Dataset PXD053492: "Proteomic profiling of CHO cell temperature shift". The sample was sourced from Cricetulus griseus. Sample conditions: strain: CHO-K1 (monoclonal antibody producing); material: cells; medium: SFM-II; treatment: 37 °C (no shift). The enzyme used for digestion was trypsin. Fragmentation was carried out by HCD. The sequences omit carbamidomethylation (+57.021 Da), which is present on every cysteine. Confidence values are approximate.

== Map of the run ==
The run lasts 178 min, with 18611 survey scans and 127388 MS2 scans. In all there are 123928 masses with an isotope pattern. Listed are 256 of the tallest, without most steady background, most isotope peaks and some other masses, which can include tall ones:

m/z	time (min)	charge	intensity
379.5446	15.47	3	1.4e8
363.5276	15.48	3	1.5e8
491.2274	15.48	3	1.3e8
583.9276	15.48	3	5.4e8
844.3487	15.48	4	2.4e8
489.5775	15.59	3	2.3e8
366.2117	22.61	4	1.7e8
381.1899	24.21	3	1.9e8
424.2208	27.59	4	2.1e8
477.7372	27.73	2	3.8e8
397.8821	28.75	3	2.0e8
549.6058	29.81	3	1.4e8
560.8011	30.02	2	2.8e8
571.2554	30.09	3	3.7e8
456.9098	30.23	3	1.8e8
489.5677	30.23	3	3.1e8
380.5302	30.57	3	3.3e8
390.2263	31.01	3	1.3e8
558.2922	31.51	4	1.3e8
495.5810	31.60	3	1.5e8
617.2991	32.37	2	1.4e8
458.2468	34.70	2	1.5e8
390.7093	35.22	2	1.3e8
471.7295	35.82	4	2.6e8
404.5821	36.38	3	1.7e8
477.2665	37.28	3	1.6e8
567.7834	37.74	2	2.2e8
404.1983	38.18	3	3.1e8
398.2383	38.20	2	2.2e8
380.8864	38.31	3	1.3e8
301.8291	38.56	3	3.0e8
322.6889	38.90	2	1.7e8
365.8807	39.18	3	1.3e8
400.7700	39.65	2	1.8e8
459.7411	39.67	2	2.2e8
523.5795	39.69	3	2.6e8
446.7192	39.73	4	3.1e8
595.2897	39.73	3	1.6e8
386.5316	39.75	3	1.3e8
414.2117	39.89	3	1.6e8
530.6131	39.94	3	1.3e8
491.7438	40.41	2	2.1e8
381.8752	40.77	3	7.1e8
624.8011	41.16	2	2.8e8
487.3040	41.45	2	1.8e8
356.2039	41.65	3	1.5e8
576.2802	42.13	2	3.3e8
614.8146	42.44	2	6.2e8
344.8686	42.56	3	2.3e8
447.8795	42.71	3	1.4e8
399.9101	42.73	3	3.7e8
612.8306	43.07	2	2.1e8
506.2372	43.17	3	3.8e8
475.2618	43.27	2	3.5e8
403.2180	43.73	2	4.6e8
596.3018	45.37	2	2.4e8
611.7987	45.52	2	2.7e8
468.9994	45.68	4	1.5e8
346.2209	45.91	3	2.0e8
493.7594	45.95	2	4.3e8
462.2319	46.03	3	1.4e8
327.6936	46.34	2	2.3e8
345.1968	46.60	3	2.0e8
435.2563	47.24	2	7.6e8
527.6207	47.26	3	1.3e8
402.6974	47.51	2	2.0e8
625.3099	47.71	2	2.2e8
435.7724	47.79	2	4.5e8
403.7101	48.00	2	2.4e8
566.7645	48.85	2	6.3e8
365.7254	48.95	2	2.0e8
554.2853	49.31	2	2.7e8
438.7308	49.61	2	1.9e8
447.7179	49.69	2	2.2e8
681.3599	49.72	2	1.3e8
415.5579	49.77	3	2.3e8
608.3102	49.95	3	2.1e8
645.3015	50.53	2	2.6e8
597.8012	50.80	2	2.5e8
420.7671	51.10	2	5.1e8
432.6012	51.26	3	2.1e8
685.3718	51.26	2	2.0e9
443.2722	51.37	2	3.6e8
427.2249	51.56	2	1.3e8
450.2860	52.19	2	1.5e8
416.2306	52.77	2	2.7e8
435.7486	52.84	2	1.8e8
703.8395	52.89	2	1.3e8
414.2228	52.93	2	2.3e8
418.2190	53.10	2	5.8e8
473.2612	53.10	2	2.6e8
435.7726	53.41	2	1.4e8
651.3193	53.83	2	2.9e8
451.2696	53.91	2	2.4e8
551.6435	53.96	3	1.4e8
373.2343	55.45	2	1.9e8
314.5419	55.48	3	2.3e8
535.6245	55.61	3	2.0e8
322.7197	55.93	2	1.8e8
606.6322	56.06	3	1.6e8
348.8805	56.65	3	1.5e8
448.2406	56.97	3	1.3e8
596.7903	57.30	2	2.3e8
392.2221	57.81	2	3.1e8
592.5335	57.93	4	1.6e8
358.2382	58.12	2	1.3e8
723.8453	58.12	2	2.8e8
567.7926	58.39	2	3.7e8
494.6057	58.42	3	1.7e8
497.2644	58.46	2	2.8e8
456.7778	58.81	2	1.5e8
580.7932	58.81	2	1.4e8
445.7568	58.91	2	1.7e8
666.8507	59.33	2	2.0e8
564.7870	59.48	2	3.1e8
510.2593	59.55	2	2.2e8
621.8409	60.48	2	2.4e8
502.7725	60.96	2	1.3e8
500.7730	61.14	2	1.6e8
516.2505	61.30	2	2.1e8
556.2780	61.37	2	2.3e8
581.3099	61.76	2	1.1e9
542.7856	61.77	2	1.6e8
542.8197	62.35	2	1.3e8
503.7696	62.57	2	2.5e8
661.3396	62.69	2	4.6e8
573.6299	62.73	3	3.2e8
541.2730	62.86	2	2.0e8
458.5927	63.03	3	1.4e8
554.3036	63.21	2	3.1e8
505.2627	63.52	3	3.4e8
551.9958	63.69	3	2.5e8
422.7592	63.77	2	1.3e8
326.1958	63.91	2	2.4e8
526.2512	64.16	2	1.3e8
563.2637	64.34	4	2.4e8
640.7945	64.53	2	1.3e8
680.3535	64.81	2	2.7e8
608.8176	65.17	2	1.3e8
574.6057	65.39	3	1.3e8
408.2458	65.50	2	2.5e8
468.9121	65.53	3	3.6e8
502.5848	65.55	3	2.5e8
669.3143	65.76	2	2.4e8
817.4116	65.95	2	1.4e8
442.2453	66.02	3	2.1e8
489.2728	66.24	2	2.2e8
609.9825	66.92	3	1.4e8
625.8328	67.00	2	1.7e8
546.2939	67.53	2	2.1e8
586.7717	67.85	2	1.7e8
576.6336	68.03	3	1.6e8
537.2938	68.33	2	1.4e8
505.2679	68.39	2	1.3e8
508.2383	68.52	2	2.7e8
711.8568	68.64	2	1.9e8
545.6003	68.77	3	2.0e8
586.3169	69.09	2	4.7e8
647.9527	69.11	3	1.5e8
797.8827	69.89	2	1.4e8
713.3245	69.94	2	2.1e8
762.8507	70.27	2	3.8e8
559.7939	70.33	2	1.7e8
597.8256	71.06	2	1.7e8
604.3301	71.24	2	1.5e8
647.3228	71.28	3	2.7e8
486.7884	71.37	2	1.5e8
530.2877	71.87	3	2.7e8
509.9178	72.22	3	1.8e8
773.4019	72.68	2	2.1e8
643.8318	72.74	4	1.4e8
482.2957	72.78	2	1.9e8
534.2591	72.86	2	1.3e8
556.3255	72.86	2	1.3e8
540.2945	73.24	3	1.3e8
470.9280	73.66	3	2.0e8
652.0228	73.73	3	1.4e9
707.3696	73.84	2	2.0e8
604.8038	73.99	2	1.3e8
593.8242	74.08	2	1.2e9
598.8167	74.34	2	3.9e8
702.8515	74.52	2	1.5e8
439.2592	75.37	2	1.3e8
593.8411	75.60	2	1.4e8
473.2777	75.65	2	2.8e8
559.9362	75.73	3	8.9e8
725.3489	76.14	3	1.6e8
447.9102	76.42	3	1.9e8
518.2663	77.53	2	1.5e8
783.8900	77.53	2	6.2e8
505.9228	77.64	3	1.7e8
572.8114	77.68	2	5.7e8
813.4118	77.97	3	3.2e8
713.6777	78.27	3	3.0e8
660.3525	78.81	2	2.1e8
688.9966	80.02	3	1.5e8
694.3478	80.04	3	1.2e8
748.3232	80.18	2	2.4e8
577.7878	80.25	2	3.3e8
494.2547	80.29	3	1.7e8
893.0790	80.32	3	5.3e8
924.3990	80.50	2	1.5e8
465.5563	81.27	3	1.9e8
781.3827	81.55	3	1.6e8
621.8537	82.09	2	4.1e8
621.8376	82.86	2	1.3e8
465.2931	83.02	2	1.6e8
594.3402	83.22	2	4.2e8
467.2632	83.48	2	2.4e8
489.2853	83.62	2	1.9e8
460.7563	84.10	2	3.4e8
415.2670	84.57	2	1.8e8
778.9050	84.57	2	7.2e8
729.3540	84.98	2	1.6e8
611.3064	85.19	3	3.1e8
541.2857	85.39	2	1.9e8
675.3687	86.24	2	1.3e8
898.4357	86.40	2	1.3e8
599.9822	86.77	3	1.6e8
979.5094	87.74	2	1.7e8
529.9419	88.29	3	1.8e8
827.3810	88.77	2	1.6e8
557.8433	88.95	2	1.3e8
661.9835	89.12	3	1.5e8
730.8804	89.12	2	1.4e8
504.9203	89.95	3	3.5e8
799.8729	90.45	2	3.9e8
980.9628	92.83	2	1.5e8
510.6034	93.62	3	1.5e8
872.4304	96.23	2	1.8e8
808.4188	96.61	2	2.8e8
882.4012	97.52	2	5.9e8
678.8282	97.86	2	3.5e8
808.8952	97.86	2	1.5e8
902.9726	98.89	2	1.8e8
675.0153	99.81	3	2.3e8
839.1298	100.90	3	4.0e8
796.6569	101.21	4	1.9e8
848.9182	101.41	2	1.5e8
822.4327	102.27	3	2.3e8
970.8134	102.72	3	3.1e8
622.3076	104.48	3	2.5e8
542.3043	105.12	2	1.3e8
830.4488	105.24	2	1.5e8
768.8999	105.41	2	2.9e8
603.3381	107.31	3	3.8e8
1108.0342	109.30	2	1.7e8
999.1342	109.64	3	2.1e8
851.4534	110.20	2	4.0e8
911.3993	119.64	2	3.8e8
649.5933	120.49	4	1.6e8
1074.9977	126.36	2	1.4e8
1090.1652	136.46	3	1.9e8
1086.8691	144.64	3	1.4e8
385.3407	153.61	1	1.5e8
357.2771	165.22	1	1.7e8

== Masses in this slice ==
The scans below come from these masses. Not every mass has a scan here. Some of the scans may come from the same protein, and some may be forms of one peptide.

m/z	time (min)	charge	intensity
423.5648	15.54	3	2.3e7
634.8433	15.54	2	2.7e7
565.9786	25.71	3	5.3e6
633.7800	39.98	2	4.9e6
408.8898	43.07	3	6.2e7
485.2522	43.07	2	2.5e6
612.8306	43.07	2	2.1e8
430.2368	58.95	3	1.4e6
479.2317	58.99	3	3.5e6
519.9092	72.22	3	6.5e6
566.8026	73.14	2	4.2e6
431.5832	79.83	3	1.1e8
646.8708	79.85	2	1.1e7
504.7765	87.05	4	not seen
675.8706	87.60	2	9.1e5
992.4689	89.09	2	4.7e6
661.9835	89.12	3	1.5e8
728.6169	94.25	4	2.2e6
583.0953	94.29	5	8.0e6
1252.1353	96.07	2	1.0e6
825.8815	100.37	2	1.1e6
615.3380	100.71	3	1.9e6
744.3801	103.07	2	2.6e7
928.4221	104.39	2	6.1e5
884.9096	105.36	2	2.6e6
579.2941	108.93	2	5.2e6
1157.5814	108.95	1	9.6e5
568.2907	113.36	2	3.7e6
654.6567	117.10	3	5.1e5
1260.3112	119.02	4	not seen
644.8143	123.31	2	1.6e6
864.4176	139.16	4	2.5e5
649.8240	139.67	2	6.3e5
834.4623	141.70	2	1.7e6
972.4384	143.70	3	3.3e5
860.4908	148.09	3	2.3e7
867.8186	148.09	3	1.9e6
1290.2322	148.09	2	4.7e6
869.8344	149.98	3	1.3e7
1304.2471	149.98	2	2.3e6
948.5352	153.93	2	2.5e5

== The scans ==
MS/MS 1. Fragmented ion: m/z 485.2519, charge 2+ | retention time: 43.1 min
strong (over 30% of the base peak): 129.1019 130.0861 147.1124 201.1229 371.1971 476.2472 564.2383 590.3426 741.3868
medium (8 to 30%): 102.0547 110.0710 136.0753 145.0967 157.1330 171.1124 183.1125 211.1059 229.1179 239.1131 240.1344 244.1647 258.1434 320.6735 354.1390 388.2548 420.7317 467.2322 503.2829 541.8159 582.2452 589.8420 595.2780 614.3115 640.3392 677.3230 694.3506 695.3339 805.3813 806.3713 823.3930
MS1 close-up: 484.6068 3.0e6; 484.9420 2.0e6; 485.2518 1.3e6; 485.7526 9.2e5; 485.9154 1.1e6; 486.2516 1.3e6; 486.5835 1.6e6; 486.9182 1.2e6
What each peak is:
a1: 102.0547
imm. H: 110.0710
y1-H2O: 129.1019
y1-NH3: 130.0861
y1: 147.1124
a2: 201.1229
b2-H2O: 211.1059
b2: 229.1179
internal TH: 239.1131
y2-NH3: 258.1434
y5++: 320.6735
internal THD: 354.1390
y6++: 371.1971
y3: 388.2548
y7++: 420.7317
precursor-H2O++: 476.2472
y4: 503.2829
b5-H2O: 564.2383
b5: 582.2452
y5: 640.3392
b6-H2O: 677.3230
b6: 695.3339
y6: 741.3868
b7-H2O: 805.3813
b7-NH3: 806.3713
b7: 823.3930
Ranked matches:
  EVTHDLQK - 0.99

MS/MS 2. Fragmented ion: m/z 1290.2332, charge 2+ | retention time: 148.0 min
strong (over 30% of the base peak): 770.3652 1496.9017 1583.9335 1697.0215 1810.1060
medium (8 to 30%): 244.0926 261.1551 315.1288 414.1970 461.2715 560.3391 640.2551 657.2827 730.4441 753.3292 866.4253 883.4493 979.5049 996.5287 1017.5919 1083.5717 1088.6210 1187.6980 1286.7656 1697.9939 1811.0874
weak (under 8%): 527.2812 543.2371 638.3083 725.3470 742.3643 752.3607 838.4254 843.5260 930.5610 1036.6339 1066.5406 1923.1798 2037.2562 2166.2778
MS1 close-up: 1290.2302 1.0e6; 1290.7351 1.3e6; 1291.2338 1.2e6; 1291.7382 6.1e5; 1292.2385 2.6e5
What each peak is:
b2: 244.0926
y3: 261.1551
b3: 315.1288
b4: 414.1970
y5: 461.2715
b5: 543.2371
y6: 560.3391
b6-NH3: 640.2551
b6: 657.2827
y8: 730.4441
b7-H2O: 752.3607
b7: 770.3652
y9: 843.5260
b8-NH3: 866.4253
b8: 883.4493
y10: 930.5610
b9-NH3: 979.5049
b9: 996.5287
y11: 1017.5919
b10-NH3: 1066.5406
b10: 1083.5717
y12: 1088.6210
y13: 1187.6980
y14: 1286.7656
y16: 1496.9017
y17: 1583.9335
y18: 1697.0215
y19: 1810.1060
y20: 1923.1798
y22: 2166.2778
Ranked matches:
  DQAVENILLSPLVVASSLGLVSLGGK - 0.99

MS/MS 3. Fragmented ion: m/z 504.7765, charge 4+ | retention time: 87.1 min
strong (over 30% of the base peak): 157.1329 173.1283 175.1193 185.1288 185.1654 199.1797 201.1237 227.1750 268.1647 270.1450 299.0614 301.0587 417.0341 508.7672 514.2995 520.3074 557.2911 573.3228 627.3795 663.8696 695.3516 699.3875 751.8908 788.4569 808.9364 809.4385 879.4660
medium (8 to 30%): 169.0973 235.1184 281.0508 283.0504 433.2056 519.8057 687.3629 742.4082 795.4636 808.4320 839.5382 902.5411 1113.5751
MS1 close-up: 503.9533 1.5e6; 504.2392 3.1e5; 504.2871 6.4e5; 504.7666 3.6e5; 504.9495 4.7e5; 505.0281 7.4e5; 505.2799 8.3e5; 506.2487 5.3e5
What each peak is:
a2: 173.1283
y1: 175.1193
b2: 201.1237
b3-H2O: 270.1450
y8++: 508.7672
y4: 514.2995
y9++: 557.2911
y11++: 695.3516
y6: 742.4082
b13++: 751.8908
y13++: 808.4320
y13++ isotope: 808.9364
y13++ 2nd isotope: 809.4385
y7: 879.4660
y9: 1113.5751
Ranked matches:
  LSSLIILM[+31.9898]PHHVEPLER - 0.90

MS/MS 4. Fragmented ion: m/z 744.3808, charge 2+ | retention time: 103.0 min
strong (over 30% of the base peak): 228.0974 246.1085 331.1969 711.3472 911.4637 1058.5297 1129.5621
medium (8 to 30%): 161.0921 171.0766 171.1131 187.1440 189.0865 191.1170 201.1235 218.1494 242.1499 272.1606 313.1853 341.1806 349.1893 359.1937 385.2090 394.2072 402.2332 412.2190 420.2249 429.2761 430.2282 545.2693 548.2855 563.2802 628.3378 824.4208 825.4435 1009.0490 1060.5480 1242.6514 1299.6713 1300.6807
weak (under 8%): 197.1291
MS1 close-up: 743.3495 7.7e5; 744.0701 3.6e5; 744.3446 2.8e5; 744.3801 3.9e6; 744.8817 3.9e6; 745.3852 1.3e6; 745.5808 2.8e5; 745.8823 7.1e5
What each peak is:
a2: 161.0921
b2-H2O: 171.0766
internal GL: 171.1131
b2: 189.0865
y2-NH3: 201.1235
y2: 218.1494
b3-H2O: 228.0974
internal GLA: 242.1499
b3: 246.1085
internal TGL: 272.1606
a4: 331.1969
b4-H2O: 341.1806
y3: 349.1893
b4: 359.1937
a5: 402.2332
b5-H2O: 412.2190
y4: 420.2249
b5: 430.2282
y5: 548.2855
y6: 711.3472
y8: 911.4637
y9: 1058.5297
y10: 1129.5621
y11: 1242.6514
y12: 1299.6713
y12 isotope: 1300.6807
Ranked matches:
  STGLAFSLYQAMAK - 0.99

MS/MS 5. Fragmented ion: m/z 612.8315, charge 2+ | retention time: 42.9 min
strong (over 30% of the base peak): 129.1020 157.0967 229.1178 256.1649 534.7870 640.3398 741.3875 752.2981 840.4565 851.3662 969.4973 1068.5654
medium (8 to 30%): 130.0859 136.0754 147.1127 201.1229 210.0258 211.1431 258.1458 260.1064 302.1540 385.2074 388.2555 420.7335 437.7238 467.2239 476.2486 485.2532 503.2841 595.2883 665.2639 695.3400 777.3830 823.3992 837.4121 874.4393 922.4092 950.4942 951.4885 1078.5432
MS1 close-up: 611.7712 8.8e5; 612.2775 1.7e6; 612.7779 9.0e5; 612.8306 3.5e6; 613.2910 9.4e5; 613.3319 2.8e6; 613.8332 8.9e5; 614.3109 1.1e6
Compared with scan 1, the neutral mass is about 255.16 Da heavier. The two peak together, so the shorter may have broken off the longer in the ion source. Recurring here: that scan's y1, y3, y4, y5, y6 and y7++. Shifted by that mass: that scan's b5 to 837.4121 (b8 here), b6 to 950.4942 (b9 here), b7 to 1078.5432 (b10 here).
What each peak is:
a2: 129.1020
y1-NH3: 130.0859
y1: 147.1127
b2: 157.0967
internal VT: 201.1229
internal VE: 229.1178
b3: 256.1649
y2-NH3: 258.1458
b4: 385.2074
y3: 388.2555
y7++: 420.7335
internal EVTH: 467.2239
y8-H2O++: 476.2486
y8++: 485.2532
y4: 503.2841
y9++: 534.7870
y5: 640.3398
y6: 741.3875
b8: 837.4121
y7: 840.4565
b9: 950.4942
y8-H2O: 951.4885
y8: 969.4973
y9: 1068.5654
b10: 1078.5432
Ranked matches:
  GVVEVTHDLQK - 0.99

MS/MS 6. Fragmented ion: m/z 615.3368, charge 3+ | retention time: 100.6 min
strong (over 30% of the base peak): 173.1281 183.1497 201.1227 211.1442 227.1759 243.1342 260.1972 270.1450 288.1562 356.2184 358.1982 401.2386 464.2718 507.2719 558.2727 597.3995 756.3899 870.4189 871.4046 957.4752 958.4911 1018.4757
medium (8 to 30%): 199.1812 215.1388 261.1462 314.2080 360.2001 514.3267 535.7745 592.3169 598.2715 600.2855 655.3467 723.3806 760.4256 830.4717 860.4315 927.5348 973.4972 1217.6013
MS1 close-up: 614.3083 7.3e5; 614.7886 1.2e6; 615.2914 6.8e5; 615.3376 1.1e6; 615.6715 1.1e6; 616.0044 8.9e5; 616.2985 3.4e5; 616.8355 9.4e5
What each peak is:
a2: 173.1281
internal PL-CO: 183.1497
internal LI-CO: 199.1812
b2: 201.1227
internal PL: 211.1442
internal LI: 227.1759
y2-H2O: 243.1342
y2: 261.1462
b3-H2O: 270.1450
b3: 288.1562
internal SLI: 314.2080
y3: 358.1982
b4: 401.2386
b5: 514.3267
y6: 723.3806
y7: 860.4315
y8: 957.4752
y10: 1217.6013
Ranked matches:
  LSSLIILM[+15.9949]PHHVEPLE - 0.99

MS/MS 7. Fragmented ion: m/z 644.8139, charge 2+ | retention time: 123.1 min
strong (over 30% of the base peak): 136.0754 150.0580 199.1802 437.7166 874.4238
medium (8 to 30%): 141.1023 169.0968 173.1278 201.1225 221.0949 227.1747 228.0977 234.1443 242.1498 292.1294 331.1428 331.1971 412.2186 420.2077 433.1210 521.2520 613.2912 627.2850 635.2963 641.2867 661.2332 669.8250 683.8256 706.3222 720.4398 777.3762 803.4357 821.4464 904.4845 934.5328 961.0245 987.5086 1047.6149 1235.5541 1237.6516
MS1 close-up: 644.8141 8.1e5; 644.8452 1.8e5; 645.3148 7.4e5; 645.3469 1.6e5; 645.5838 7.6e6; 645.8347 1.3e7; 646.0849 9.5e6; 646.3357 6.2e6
What each peak is:
imm. Y: 136.0754
y1: 150.0580
y2: 221.0949
b3-H2O: 228.0977
y3-H2O: 331.1428
b5-H2O: 412.2186
Ranked matches:
  STGLAFSLYQAM - 0.60

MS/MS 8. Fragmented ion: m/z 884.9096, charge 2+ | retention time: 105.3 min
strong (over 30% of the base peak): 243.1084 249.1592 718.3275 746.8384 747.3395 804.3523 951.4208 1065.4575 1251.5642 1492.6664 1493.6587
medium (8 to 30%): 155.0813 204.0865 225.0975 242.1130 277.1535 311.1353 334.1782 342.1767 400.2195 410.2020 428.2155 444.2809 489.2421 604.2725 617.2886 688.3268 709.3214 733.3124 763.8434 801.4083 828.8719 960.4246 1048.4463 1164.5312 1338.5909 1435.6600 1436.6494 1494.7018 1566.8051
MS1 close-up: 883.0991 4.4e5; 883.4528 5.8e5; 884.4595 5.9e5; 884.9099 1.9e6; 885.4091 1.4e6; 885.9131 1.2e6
What each peak is:
internal GP: 155.0813
y2-H2O: 225.0975
internal GPS: 242.1130
y2: 243.1084
a2: 249.1592
b2: 277.1535
b3: 334.1782
y3: 342.1767
y4: 489.2421
y5: 604.2725
y13-H2O++: 709.3214
y13++: 718.3275
y6: 733.3124
y14++: 746.8384
y14++ isotope: 747.3395
y7: 804.3523
y8: 951.4208
y9: 1065.4575
y10: 1164.5312
y11: 1251.5642
y12: 1338.5909
y13: 1435.6600
y14: 1492.6664
y14 isotope: 1493.6587
Ranked matches:
  LYGPSSVNFAEDFVHS - 0.99

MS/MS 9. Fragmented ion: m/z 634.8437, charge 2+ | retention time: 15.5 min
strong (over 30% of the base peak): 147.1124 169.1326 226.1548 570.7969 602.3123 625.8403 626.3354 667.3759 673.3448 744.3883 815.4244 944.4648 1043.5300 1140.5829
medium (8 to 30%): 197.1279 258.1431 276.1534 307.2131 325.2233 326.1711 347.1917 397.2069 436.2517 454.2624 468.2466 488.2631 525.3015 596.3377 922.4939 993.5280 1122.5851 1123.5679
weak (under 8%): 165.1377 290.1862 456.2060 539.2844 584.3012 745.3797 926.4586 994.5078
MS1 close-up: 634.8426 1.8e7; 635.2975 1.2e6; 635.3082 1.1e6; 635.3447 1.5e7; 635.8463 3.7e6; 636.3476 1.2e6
What each peak is:
y1: 147.1124
internal PV-CO: 169.1326
internal PV: 197.1279
b2: 226.1548
y2-H2O: 258.1431
y2: 276.1534
b3-H2O: 307.2131
b3: 325.2233
internal PVE: 326.1711
y3: 347.1917
internal PVEA: 397.2069
b4-H2O: 436.2517
b4: 454.2624
internal PGTAE: 456.2060
internal PVEAA: 468.2466
b11-H2O++: 488.2631
b5: 525.3015
internal PVEAAA: 539.2844
y12++: 570.7969
y6-H2O: 584.3012
b6: 596.3377
y6: 602.3123
precursor-H2O++: 625.8403
precursor-NH3++: 626.3354
b7: 667.3759
y7: 673.3448
y8: 744.3883
y9: 815.4244
b10: 922.4939
y10-H2O: 926.4586
y10: 944.4648
b11: 993.5280
y11: 1043.5300
b12: 1122.5851
y12-NH3: 1123.5679
y12: 1140.5829
Ranked matches:
  KPVEAAAPGTAEK - 0.99

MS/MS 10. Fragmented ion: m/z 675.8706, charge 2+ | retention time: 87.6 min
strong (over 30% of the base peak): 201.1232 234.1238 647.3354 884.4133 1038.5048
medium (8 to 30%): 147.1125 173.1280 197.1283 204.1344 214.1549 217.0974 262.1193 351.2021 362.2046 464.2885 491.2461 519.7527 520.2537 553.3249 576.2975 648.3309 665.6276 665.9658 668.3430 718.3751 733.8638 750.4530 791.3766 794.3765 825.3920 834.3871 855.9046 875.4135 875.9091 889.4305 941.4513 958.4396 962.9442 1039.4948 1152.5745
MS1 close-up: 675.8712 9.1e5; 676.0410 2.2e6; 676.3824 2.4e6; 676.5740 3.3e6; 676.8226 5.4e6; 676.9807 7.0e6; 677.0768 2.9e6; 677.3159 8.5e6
What each peak is: -
Ranked matches: none found

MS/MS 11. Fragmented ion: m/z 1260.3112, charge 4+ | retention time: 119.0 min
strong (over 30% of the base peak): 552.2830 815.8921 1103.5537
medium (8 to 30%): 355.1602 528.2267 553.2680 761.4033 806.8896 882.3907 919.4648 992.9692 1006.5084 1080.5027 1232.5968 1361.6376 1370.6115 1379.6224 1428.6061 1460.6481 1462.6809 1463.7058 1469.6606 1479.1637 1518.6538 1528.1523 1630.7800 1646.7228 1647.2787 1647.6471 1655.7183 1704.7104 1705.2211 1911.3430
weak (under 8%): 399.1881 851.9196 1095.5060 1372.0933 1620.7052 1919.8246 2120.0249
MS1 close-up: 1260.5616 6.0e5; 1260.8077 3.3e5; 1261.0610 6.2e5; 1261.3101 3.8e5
What each peak is: -
Ranked matches: not identified

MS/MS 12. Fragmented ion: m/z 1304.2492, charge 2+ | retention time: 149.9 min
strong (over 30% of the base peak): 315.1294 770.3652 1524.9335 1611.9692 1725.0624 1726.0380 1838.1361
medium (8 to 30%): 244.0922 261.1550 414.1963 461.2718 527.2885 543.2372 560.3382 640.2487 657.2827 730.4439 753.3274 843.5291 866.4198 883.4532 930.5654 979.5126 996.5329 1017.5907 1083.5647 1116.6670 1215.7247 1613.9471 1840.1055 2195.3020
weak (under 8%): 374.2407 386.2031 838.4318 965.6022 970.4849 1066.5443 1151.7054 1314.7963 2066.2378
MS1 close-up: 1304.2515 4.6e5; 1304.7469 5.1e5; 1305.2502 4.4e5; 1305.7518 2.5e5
What each peak is:
b2: 244.0922
y3: 261.1550
b3: 315.1294
y4: 374.2407
a4: 386.2031
b4: 414.1963
y5: 461.2718
b5: 543.2372
y6: 560.3382
b6-NH3: 640.2487
b6: 657.2827
y8: 730.4439
b7: 770.3652
y9: 843.5291
b8-NH3: 866.4198
b8: 883.4532
y10: 930.5654
b9-NH3: 979.5126
b9: 996.5329
y11: 1017.5907
b10-NH3: 1066.5443
b10: 1083.5647
y12: 1116.6670
y13: 1215.7247
y14: 1314.7963
y16: 1524.9335
y17: 1611.9692
y18: 1725.0624
y19: 1838.1361
Ranked matches:
  DQAVENILLSPLVVVSSLGLVSLGGK - 0.99

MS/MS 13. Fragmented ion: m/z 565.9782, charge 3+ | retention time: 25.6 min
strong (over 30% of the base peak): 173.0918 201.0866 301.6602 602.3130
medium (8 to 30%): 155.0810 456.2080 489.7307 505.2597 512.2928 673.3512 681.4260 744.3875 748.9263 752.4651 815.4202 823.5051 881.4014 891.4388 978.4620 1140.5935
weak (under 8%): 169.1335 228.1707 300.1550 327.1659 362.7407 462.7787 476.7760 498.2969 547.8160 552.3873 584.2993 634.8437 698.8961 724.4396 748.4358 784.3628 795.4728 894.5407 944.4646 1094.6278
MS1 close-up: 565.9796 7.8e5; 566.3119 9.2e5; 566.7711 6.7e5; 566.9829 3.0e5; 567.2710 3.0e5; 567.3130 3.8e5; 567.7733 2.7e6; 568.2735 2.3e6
Relative to scan 9, the neutral mass is about 427.24 Da heavier. Shared peaks include that scan's y6, y7, y8, y9, y10 and y12. Moved by the same mass: scan 9's b3 to 752.4651 (b7 here), b7 to 1094.6278 (b11 here).
What each peak is:
internal PG: 155.0810
a2: 173.0918
b2: 201.0866
internal VK: 228.1707
b3: 300.1550
y6++: 301.6602
internal APGT: 327.1659
internal PGTAE: 456.2080
b9++: 476.7760
y5: 505.2597
b10++: 512.2928
b11++: 547.8160
y6-H2O: 584.2993
y6: 602.3130
y13++: 634.8437
y7: 673.3512
y14++: 698.8961
y8: 744.3875
y15++: 748.4358
b7: 752.4651
y9: 815.4202
y10: 944.4646
b11: 1094.6278
y12: 1140.5935
Ranked matches:
  AEVKKPVEAAAPGTAEK - 0.99

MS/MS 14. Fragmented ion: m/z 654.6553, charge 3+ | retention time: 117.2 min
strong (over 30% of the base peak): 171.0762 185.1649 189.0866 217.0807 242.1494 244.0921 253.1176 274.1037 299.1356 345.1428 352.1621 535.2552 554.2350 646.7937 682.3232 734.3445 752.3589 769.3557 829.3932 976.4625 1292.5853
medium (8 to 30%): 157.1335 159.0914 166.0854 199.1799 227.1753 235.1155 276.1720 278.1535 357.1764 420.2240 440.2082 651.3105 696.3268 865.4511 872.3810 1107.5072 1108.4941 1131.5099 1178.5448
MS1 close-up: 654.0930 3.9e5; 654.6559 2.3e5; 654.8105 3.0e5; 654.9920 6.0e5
What each peak is:
imm. W: 159.0914
a2: 189.0866
internal LL-CO: 199.1799
b2: 217.0807
internal LL: 227.1753
internal GAL: 242.1494
internal DGA: 244.0921
b3: 274.1037
internal FK: 276.1720
b4: 345.1428
internal DGAL: 357.1764
b5-H2O: 440.2082
y4: 554.2350
y10++: 646.7937
y5: 682.3232
y11++: 696.3268
y6: 829.3932
y7: 976.4625
y8: 1107.5072
y9: 1178.5448
y10: 1292.5853
Ranked matches:
  TDGALLVNAMFFKPHWD - 0.99

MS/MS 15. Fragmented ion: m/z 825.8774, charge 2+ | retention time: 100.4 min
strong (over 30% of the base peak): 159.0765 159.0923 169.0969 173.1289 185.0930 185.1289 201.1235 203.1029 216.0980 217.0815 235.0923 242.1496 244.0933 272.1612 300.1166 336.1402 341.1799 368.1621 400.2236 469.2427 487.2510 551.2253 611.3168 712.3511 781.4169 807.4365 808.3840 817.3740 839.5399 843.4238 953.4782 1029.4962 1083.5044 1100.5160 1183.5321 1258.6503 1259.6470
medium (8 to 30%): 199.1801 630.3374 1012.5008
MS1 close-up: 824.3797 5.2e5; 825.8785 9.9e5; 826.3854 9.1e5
What each peak is:
b2: 159.0765
imm. W: 159.0923
y2-H2O: 217.0815
y2: 235.0923
b3: 272.1612
y3: 336.1402
b4: 400.2236
b5-H2O: 469.2427
b5: 487.2510
y5: 551.2253
precursor-NH3++: 817.3740
b8: 843.4238
b9: 1029.4962
b10-NH3: 1083.5044
b10: 1100.5160
Ranked matches:
  SALQSINEWASQTTD - 0.99

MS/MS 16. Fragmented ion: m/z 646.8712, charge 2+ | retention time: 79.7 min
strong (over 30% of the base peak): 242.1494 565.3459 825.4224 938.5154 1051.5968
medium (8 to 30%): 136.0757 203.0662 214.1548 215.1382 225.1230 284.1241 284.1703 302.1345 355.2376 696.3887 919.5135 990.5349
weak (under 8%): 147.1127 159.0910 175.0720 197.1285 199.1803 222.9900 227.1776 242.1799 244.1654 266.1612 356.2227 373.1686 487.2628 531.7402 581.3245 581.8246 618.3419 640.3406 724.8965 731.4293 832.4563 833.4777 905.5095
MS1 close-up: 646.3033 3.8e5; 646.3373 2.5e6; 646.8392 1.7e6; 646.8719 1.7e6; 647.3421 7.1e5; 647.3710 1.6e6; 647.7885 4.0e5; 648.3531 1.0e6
What each peak is:
y1: 147.1127
internal IL-CO: 199.1803
a2: 214.1548
b2-NH3: 225.1230
internal IL: 227.1776
b2: 242.1494
y2-H2O: 266.1612
y2: 284.1703
b3: 355.2376
y5: 565.3459
y10-H2O++: 581.3245
y10-NH3++: 581.8246
y6: 696.3887
y7: 825.4224
y8: 938.5154
y9: 1051.5968
Ranked matches:
  LQILEMPLAHK - 0.99
Apparently also in the isolation window: DSVASTITGVVDK [z=2] - b2 203.0662, b3 302.1345, b4 373.1686, y6 618.3419, y7 731.4293, y9 919.5135

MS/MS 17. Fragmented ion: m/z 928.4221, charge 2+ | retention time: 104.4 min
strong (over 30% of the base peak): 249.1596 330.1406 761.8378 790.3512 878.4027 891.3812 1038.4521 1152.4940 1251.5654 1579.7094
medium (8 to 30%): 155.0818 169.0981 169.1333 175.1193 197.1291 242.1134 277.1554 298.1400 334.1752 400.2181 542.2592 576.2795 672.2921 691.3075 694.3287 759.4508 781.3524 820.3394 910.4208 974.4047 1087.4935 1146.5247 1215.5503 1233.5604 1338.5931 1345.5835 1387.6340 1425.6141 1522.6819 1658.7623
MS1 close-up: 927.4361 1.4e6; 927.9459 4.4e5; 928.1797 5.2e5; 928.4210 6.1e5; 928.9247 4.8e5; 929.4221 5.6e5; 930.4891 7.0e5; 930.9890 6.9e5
Against scan 8, the neutral mass is about 87.03 Da heavier. Recurring here: that scan's b2 and b3. Shifted by that mass: scan 8's y2 to 330.1406 (y3 here), y4 to 576.2795 (y5 here), y5 to 691.3075 (y6 here), y6 to 820.3394 (y7 here), y7 to 891.3812 (y8 here).
What each peak is:
internal GP: 155.0818
internal GPS: 242.1134
a2: 249.1596
b2: 277.1554
y3: 330.1406
b3: 334.1752
y5: 576.2795
y6: 691.3075
y14++: 761.8378
y15-H2O++: 781.3524
y15++: 790.3512
y7: 820.3394
y8: 891.3812
y9: 1038.4521
y10: 1152.4940
y11-H2O: 1233.5604
y11: 1251.5654
y12: 1338.5931
y13: 1425.6141
y14: 1522.6819
y15: 1579.7094
Ranked matches:
  LYGPSSVNFAEDFVHSS - 0.99

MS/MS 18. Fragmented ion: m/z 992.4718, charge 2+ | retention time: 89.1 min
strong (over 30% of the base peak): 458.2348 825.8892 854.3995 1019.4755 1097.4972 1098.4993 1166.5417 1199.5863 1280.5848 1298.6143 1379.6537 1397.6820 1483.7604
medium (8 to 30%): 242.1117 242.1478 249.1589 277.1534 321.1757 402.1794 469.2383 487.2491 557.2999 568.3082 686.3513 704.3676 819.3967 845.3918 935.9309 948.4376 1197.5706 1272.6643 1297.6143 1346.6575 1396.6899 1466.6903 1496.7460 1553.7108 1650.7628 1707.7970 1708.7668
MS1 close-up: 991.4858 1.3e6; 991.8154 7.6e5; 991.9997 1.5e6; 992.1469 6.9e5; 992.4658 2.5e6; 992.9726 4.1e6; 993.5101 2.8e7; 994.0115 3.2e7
Against scan 17, this peptide measures about 128.10 Da heavier. Recurring here: scan 17's b2. Moved by the same mass: scan 17's y3 to 458.2348 (y4 here), y6 to 819.3967 (y7 here), y7 to 948.4376 (y8 here), y8 to 1019.4755 (y9 here), y9 to 1166.5417 (y10 here).
What each peak is:
internal GPS: 242.1117
a2: 249.1589
b2: 277.1534
y3: 321.1757
y4: 458.2348
y5: 557.2999
b7-H2O: 686.3513
y7: 819.3967
y15++: 825.8892
y16-H2O++: 845.3918
y16++: 854.3995
y17++: 935.9309
y8: 948.4376
y9: 1019.4755
y10: 1166.5417
b12: 1280.5848
y12: 1379.6537
y13: 1466.6903
y14: 1553.7108
y15: 1650.7628
y16: 1707.7970
Ranked matches:
  LYGPSSVNFAEDFVHSSK - 0.99

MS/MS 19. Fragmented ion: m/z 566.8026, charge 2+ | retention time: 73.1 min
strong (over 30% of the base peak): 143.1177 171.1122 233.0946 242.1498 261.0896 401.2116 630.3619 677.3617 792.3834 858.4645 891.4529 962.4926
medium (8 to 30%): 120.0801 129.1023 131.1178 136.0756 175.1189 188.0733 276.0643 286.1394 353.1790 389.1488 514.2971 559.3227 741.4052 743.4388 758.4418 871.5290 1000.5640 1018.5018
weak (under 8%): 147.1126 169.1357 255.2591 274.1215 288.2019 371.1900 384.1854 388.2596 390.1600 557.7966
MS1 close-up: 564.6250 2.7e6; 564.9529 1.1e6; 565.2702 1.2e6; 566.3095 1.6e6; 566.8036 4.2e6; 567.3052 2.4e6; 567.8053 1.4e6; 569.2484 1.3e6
What each peak is:
imm. Y: 136.0756
a2: 143.1177
b2: 171.1122
y1: 175.1189
b3: 242.1498
internal AVD: 286.1394
y3-NH3: 384.1854
y3: 401.2116
y4: 514.2971
precursor-H2O++: 557.7966
y5: 677.3617
y6: 792.3834
y7: 891.4529
y8: 962.4926
Ranked matches:
  GIAVDYLPER - 0.99
Apparently also in the isolation window: ICDIAAELAR [z=2] - b2 274.1215, b3 389.1488, y5 559.3227, y7 743.4388, y8 858.4645, y9 1018.5018

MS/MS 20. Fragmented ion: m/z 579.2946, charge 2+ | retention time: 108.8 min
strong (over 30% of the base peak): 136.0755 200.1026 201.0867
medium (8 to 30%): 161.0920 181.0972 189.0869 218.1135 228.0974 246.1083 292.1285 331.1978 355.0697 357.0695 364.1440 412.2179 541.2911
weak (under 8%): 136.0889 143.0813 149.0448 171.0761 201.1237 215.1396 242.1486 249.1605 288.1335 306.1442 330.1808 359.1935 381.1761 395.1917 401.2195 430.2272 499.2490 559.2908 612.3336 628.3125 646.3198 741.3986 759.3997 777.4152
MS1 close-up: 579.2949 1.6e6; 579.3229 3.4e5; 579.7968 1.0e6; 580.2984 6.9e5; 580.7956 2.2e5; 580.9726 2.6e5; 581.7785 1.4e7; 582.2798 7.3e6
Compared with scan 4, the neutral mass is about 330.17 Da lighter. Recurring here: scan 4's b2, b3, b4 and b5. Moved by the same mass: that scan's y5 to 218.1135 (y2 here), y6 to 381.1761 (y3 here).
What each peak is:
imm. Y: 136.0755
a2: 161.0920
b2-H2O: 171.0761
b2: 189.0869
y2-H2O: 200.1026
y2-NH3: 201.0867
internal SL: 201.1237
y2: 218.1135
b3-H2O: 228.0974
internal GLA: 242.1486
b3: 246.1083
internal AFS-H2O: 288.1335
internal YQ: 292.1285
internal AFS: 306.1442
a4: 331.1978
b4: 359.1935
y3: 381.1761
b5-H2O: 412.2179
b5: 430.2272
b6-H2O: 559.2908
b7-H2O: 646.3198
b8-H2O: 759.3997
b8: 777.4152
Ranked matches:
  STGLAFSLYQA - 0.99

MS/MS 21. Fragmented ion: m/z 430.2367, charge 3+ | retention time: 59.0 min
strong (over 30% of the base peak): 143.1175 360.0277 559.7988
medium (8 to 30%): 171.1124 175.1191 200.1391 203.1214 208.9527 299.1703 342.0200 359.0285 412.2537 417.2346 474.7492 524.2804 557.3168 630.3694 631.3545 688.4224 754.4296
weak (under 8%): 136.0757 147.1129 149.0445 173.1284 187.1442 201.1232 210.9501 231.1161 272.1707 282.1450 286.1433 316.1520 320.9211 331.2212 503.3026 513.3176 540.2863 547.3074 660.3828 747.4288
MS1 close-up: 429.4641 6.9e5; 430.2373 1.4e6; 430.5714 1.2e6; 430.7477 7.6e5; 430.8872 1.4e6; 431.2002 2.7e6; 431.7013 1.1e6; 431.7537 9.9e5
Compared with scan 19, this peptide measures about 156.10 Da heavier. Shared peaks include that scan's b2 and y1. Moved by the same mass: that scan's y3 to 557.3168 (y4 here).
What each peak is:
imm. Y: 136.0757
a2: 143.1175
b2: 171.1124
y1: 175.1191
y2: 331.2212
y6++: 417.2346
y7++: 474.7492
y8++: 524.2804
y4-NH3: 540.2863
y4: 557.3168
y9++: 559.7988
Ranked matches:
  GIAVDYLPERR - 0.99

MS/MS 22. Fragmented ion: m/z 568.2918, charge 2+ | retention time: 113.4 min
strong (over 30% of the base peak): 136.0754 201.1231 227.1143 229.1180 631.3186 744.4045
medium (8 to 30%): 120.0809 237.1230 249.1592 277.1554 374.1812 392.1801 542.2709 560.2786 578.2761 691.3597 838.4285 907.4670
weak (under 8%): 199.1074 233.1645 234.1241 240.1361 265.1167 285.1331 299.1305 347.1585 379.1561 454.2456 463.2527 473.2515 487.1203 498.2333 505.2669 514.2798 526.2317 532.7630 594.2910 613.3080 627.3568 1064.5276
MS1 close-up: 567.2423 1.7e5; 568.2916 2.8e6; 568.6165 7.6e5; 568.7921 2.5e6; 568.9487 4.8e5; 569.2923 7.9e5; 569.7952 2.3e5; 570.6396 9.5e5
What each peak is:
imm. F: 120.0809
imm. Y: 136.0754
a2: 201.1231
y2: 227.1143
b2: 229.1180
internal LY-CO: 249.1592
internal LY: 277.1554
internal FH: 285.1331
y3: 374.1812
b3: 392.1801
y4: 473.2515
b4: 505.2669
y5-H2O: 542.2709
y5: 560.2786
y6-H2O: 613.3080
y6: 631.3186
y7: 744.4045
y8: 907.4670
Ranked matches:
  DLYLASVFHA - 0.99

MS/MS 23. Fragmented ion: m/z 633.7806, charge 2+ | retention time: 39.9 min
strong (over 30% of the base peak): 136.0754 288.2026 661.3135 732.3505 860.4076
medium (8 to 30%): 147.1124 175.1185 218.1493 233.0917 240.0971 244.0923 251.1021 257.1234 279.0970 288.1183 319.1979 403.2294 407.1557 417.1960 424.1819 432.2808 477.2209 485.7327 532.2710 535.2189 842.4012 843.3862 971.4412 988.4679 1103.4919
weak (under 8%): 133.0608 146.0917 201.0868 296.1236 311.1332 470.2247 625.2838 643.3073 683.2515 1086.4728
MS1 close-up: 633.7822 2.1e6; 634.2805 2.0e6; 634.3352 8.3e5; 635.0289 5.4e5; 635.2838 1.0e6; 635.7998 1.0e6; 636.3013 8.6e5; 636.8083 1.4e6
What each peak is:
imm. Y: 136.0754
y1: 175.1185
internal AE: 201.0868
internal DQ: 244.0923
a2: 251.1021
internal QQ: 257.1234
b2: 279.0970
y2: 288.2026
y3: 403.2294
b3: 407.1557
y8-H2O++: 485.7327
y4: 532.2710
b4: 535.2189
y5-H2O: 643.3073
y5: 661.3135
y6: 732.3505
y7-H2O: 842.4012
y7-NH3: 843.3862
y7: 860.4076
y8-NH3: 971.4412
y8: 988.4679
y9-NH3: 1086.4728
y9: 1103.4919
Ranked matches:
  YDQQAEEDLR - 0.99

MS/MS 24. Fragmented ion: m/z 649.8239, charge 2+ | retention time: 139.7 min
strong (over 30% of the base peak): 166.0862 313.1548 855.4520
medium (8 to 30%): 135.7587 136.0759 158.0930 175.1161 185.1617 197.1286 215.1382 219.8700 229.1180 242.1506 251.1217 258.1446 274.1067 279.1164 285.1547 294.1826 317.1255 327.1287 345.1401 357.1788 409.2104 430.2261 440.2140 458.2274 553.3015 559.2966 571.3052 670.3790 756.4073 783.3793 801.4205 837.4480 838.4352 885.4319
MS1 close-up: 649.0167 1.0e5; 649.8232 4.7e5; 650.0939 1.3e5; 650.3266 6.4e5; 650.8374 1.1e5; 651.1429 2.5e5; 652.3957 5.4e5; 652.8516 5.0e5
Relative to scan 14, this peptide measures about 663.31 Da lighter. The peaks in common include that scan's b3 and b4. Moved by the same mass: scan 14's y6 to 166.0862 (y1 here), y7 to 313.1548 (y2 here).
What each peak is:
y1: 166.0862
internal GAL: 242.1506
internal MF-CO: 251.1217
b3: 274.1067
internal MF: 279.1164
internal VNA: 285.1547
y2: 313.1548
internal NAM: 317.1255
b4-H2O: 327.1287
b4: 345.1401
internal DGAL: 357.1788
a5: 430.2261
b5-H2O: 440.2140
b5: 458.2274
b6-H2O: 553.3015
b6: 571.3052
b7: 670.3790
b9-H2O: 837.4480
b9-NH3: 838.4352
b9: 855.4520
Ranked matches:
  TDGALLVNAMFF - 0.99

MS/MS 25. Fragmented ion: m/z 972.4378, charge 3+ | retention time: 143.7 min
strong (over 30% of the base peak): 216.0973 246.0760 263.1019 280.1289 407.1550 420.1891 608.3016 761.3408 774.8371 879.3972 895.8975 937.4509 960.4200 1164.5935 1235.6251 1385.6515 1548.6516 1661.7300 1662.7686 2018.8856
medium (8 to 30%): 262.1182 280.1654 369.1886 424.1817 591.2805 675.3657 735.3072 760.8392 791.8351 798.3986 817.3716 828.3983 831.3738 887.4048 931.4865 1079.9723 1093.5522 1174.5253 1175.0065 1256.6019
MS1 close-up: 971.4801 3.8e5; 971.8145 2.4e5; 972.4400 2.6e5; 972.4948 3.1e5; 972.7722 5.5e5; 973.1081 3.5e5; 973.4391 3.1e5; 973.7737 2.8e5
What each peak is:
internal TN: 216.0973
y2-H2O: 262.1182
y2-NH3: 263.1019
y2: 280.1289
b3: 407.1550
y4-H2O: 420.1891
y6-NH3: 591.2805
y6: 608.3016
b12++: 774.8371
b13++: 831.3738
y9-H2O: 879.3972
b14++: 895.8975
b15++: 960.4200
b18-H2O++: 1079.9723
b20-NH3++: 1174.5253
b12: 1548.6516
b13: 1661.7300
b16: 2018.8856
Ranked matches:
  YDQQAEEDLRNWIEEVTGMGIGTNF - 0.90

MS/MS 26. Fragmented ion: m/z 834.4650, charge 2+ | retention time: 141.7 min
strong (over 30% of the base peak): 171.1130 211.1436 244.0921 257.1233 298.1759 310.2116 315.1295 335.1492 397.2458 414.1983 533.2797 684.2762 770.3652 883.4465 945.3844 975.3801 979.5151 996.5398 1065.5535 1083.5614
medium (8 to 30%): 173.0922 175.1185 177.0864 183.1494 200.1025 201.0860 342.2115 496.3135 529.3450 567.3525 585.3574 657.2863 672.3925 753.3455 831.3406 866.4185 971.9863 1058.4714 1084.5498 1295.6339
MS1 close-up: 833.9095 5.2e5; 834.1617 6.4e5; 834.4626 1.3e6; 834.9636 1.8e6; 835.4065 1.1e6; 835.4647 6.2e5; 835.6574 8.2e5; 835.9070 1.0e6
Relative to scan 2, this peptide measures about 911.54 Da lighter. The peaks in common include that scan's b2, b3, b4, b6, b7, b8, b9 and b10. Moved by the same mass: that scan's y12 to 177.0864 (y2 here), y16 to 585.3574 (y6 here), y17 to 672.3925 (y7 here).
What each peak is:
internal AV: 171.1130
y2: 177.0864
internal PL-CO: 183.1494
internal QA: 200.1025
internal PL: 211.1436
b2: 244.0921
internal LSP: 298.1759
internal PLV: 310.2116
b3: 315.1295
internal SPLV: 397.2458
b4: 414.1983
y6-H2O: 567.3525
y6: 585.3574
b6: 657.2863
y7: 672.3925
b7-NH3: 753.3455
b7: 770.3652
b8-NH3: 866.4185
b8: 883.4465
b9-NH3: 979.5151
b9: 996.5398
b10-H2O: 1065.5535
b10: 1083.5614
Ranked matches:
  DQAVENILLSPLVVAS - 0.99

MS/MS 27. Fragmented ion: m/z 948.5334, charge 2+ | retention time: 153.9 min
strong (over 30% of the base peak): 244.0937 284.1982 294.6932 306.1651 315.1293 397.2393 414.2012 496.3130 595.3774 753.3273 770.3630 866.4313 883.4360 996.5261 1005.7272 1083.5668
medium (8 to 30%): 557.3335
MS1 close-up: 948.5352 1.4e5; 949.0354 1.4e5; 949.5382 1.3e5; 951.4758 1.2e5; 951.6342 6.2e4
Against scan 12, this peptide measures about 711.43 Da lighter. Shared peaks include that scan's b2, b3, b4, b7, b8, b9 and b10. Moved by the same mass: scan 12's y11 to 306.1651 (y3 here).
What each peak is:
b2: 244.0937
y3: 306.1651
b3: 315.1293
b4: 414.2012
internal PLVVVS: 595.3774
b7-NH3: 753.3273
b7: 770.3630
b8-NH3: 866.4313
b8: 883.4360
b9: 996.5261
b10: 1083.5668
Ranked matches:
  DQAVENILLSPLVVVSSL - 0.90

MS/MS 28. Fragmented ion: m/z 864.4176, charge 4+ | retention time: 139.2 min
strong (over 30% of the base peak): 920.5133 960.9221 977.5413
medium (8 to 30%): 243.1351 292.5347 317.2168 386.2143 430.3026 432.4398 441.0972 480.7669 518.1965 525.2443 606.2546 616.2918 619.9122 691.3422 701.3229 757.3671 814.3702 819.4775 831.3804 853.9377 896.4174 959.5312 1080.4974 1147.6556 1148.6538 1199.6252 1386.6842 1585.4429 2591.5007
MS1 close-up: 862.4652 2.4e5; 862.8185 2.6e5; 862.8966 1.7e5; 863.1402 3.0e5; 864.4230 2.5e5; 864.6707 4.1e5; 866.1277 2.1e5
Compared with scan 25, the neutral mass is about 539.35 Da heavier. The peaks in common include that scan's b13++. Moved by the same mass: that scan's y2 to 819.4775 (y7 here), y6 to 1147.6556 (y11 here).
What each peak is:
internal IE: 243.1351
y3: 317.2168
y4: 430.3026
y9-NH3++: 480.7669
b4-NH3: 518.1965
b5: 606.2546
y7: 819.4775
b13++: 831.3804
y8: 920.5133
y9-H2O: 959.5312
y9: 977.5413
b18-NH3++: 1080.4974
y11: 1147.6556
y11 isotope: 1148.6538
Ranked matches:
  YDQQAEEDLRNWIEEVTGMGIGTNFQLGLK - 0.90

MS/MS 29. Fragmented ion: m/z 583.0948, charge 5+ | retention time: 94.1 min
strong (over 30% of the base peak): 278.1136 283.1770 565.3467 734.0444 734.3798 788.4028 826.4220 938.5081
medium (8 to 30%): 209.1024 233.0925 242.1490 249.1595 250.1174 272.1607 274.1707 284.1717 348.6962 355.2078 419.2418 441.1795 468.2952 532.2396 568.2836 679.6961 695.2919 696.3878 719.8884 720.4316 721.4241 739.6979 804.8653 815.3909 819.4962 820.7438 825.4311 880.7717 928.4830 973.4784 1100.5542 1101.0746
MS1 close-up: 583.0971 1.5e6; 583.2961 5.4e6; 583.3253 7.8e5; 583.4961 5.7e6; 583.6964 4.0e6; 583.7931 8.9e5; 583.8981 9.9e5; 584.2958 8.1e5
Compared with scan 16, this peptide measures about 1618.71 Da heavier. The peaks in common include scan 16's y2, y5, y6, y7 and y8.
What each peak is:
internal AH: 209.1024
internal LQ: 242.1490
internal YN-CO: 250.1174
b3: 272.1607
internal YN: 278.1136
y5++: 283.1770
y2: 284.1717
y6++: 348.6962
y3: 355.2078
internal PLAH: 419.2418
internal YNY: 441.1795
y4: 468.2952
b5-NH3: 532.2396
y5: 565.3467
y17+++: 679.6961
b6-NH3: 695.2919
y6: 696.3878
y18+++: 734.0444
y18+++ isotope: 734.3798
y19+++: 788.4028
b20+++: 815.3909
y7: 825.4311
y20+++: 826.4220
y21+++: 880.7717
y8: 938.5081
y18++: 1100.5542
Ranked matches:
  TGLYNYYDDEKEKLQILEMPLAHK - 0.99

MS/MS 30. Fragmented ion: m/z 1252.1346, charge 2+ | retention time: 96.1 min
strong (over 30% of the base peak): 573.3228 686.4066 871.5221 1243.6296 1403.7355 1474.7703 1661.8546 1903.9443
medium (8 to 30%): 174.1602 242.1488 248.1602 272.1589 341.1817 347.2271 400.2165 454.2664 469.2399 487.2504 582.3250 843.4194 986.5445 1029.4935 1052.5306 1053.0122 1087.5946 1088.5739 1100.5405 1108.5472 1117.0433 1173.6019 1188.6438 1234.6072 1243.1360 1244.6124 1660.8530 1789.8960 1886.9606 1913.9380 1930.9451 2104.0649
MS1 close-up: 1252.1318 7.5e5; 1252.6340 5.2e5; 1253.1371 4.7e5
Against scan 15, this peptide measures about 852.51 Da heavier. Shared peaks include scan 15's b3, b4, b5, b8, b9 and b10. Moved by the same mass: scan 15's y2 to 1087.5946 (y10 here), y3 to 1188.6438 (y11 here), y5 to 1403.7355 (y13 here).
What each peak is:
internal LQ: 242.1488
y2: 248.1602
b3: 272.1589
y3: 347.2271
b4: 400.2165
b5-H2O: 469.2399
b5: 487.2504
y5: 573.3228
b6-H2O: 582.3250
y6: 686.4066
b8: 843.4194
y8: 871.5221
y9: 986.5445
b9: 1029.4935
y19++: 1052.5306
y10: 1087.5946
b10: 1100.5405
y11: 1188.6438
precursor-H2O++: 1243.1360
precursor-NH3++: 1243.6296
y13: 1403.7355
y14: 1474.7703
y15: 1660.8530
y15 isotope: 1661.8546
y16: 1789.8960
y17: 1903.9443
b18-NH3: 1913.9380
b18: 1930.9451
y19: 2104.0649
Ranked matches:
  SALQSINEWASQTTDGKLPEVTK - 0.99

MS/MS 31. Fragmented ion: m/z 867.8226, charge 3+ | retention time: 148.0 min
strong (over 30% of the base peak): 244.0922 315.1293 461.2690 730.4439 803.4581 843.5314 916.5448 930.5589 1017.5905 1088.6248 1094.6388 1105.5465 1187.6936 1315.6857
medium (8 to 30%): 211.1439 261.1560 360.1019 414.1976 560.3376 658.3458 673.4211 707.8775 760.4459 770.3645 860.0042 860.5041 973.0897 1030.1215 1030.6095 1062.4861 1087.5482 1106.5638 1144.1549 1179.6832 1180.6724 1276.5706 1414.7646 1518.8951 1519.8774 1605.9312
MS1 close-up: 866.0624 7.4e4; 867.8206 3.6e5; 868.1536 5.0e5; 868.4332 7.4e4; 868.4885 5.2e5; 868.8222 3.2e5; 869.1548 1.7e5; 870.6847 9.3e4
What each peak is: -
Ranked matches: not identified

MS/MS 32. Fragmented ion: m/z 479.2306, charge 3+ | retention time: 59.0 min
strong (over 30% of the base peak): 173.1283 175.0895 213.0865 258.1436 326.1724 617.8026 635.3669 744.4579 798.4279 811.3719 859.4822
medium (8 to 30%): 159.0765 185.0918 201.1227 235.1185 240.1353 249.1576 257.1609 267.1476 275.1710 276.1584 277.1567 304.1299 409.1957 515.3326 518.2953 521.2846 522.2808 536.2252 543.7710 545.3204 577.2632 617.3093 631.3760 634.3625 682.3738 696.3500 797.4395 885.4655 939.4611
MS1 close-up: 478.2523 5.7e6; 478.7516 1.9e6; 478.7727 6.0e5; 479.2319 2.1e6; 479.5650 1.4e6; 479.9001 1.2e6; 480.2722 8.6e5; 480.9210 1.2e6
What each peak is:
a2: 175.0895
y2-H2O: 258.1436
y2: 276.1584
internal PHWD: 536.2252
y8++: 543.7710
y4: 577.2632
y9++: 617.3093
y6: 811.3719
y7: 939.4611
Ranked matches:
  AMFFKPHWDEK - 0.99

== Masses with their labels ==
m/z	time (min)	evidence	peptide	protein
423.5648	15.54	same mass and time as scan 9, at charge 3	KPVEAAAPGTAEK	Serpin H1 (G3IDD4)
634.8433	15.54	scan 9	KPVEAAAPGTAEK	Serpin H1 (G3IDD4)
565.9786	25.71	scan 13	AEVKKPVEAAAPGTAEK	Serpin H1 (G3IDD4)
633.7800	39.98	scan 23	YDQQAEEDLR	Cnn3
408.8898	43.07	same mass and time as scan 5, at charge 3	GVVEVTHDLQK	Serpin H1 (G3IDD4)
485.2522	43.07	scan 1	EVTHDLQK	Serpin H1 (G3IDD4)
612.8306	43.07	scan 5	GVVEVTHDLQK	Serpin H1 (G3IDD4)
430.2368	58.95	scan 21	GIAVDYLPERR	P4ha1
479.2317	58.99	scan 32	AMFFKPHWDEK	Serpin H1 (G3IDD4)
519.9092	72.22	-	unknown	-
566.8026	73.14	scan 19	GIAVDYLPER	P4ha1
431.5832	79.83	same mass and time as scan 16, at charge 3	LQILEMPLAHK	Serpin H1 (G3IDD4)
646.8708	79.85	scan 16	LQILEMPLAHK	Serpin H1 (G3IDD4)
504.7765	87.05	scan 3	LSSLIILM[+31.9898]PHHVEPLER	Serpin H1 (G3IDD4)
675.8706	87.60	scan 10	unknown	-
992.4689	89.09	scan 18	LYGPSSVNFAEDFVHSSK	Serpin H1 (G3IDD4)
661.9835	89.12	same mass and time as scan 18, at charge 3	LYGPSSVNFAEDFVHSSK	Serpin H1 (G3IDD4)
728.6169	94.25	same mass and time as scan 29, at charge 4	TGLYNYYDDEKEKLQILEMPLAHK	Serpin H1 (G3IDD4)
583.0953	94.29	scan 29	TGLYNYYDDEKEKLQILEMPLAHK	Serpin H1 (G3IDD4)
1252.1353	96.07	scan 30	SALQSINEWASQTTDGKLPEVTK	Serpin H1 (G3IDD4)
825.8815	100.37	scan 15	SALQSINEWASQTTD	Serpin H1 (G3IDD4)
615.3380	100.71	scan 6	LSSLIILM[+15.9949]PHHVEPLE	Serpin H1 (G3IDD4)
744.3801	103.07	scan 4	STGLAFSLYQAMAK	Serpin H1 (G3IDD4)
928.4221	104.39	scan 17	LYGPSSVNFAEDFVHSS	Serpin H1 (G3IDD4)
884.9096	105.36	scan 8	LYGPSSVNFAEDFVHS	Serpin H1 (G3IDD4)
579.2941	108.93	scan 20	STGLAFSLYQA	Serpin H1 (G3IDD4)
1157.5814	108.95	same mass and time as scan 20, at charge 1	STGLAFSLYQA	Serpin H1 (G3IDD4)
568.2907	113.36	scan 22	DLYLASVFHA	Serpin H1 (G3IDD4)
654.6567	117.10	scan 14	TDGALLVNAMFFKPHWD	Serpin H1 (G3IDD4)
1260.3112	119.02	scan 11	unknown	-
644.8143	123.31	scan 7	STGLAFSLYQAM (uncertain)	Serpin H1 (G3IDD4), if the peptide is right
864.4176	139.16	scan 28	YDQQAEEDLRNWIEEVTGMGIGTNFQLGLK	Cnn3
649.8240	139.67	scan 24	TDGALLVNAMFF	Serpin H1 (G3IDD4)
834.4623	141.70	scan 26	DQAVENILLSPLVVAS	Serpin H1 (G3IDD4)
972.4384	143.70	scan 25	YDQQAEEDLRNWIEEVTGMGIGTNF	Cnn3
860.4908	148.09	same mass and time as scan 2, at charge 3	DQAVENILLSPLVVASSLGLVSLGGK	Serpin H1 (G3IDD4)
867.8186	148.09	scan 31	unknown	-
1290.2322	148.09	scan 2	DQAVENILLSPLVVASSLGLVSLGGK	Serpin H1 (G3IDD4)
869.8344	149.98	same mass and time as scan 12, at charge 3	DQAVENILLSPLVVVSSLGLVSLGGK	a variant or close relative of Serpin H1 (G3IDD4)
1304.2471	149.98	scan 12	DQAVENILLSPLVVVSSLGLVSLGGK	a variant or close relative of Serpin H1 (G3IDD4)
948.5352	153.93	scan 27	DQAVENILLSPLVVVSSL	a variant or close relative of Serpin H1 (G3IDD4)

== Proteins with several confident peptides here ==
- Scans 1, 2, 3, 4, 5, 6, 8, 9, 12, 13, 14, 15, 16, 17, 18, 20, 22, 24, 26, 27, 29, 30 and 32: 23 peptides of Serpin H1 (I79_021710, G3IDD4) or of its close relatives. Scan 7 may belong here too.
- Scans 19 and 21: 2 peptides of Prolyl 4-hydroxylase subunit alpha-1 (P4ha1, A0A8C2QE13). These scans cover residues 277-287 of its 534 residues.
- Scans 23, 25 and 28: 3 peptides of Calponin (Cnn3, A0A3L7IED2). These scans cover residues 24-53 of its 330 residues.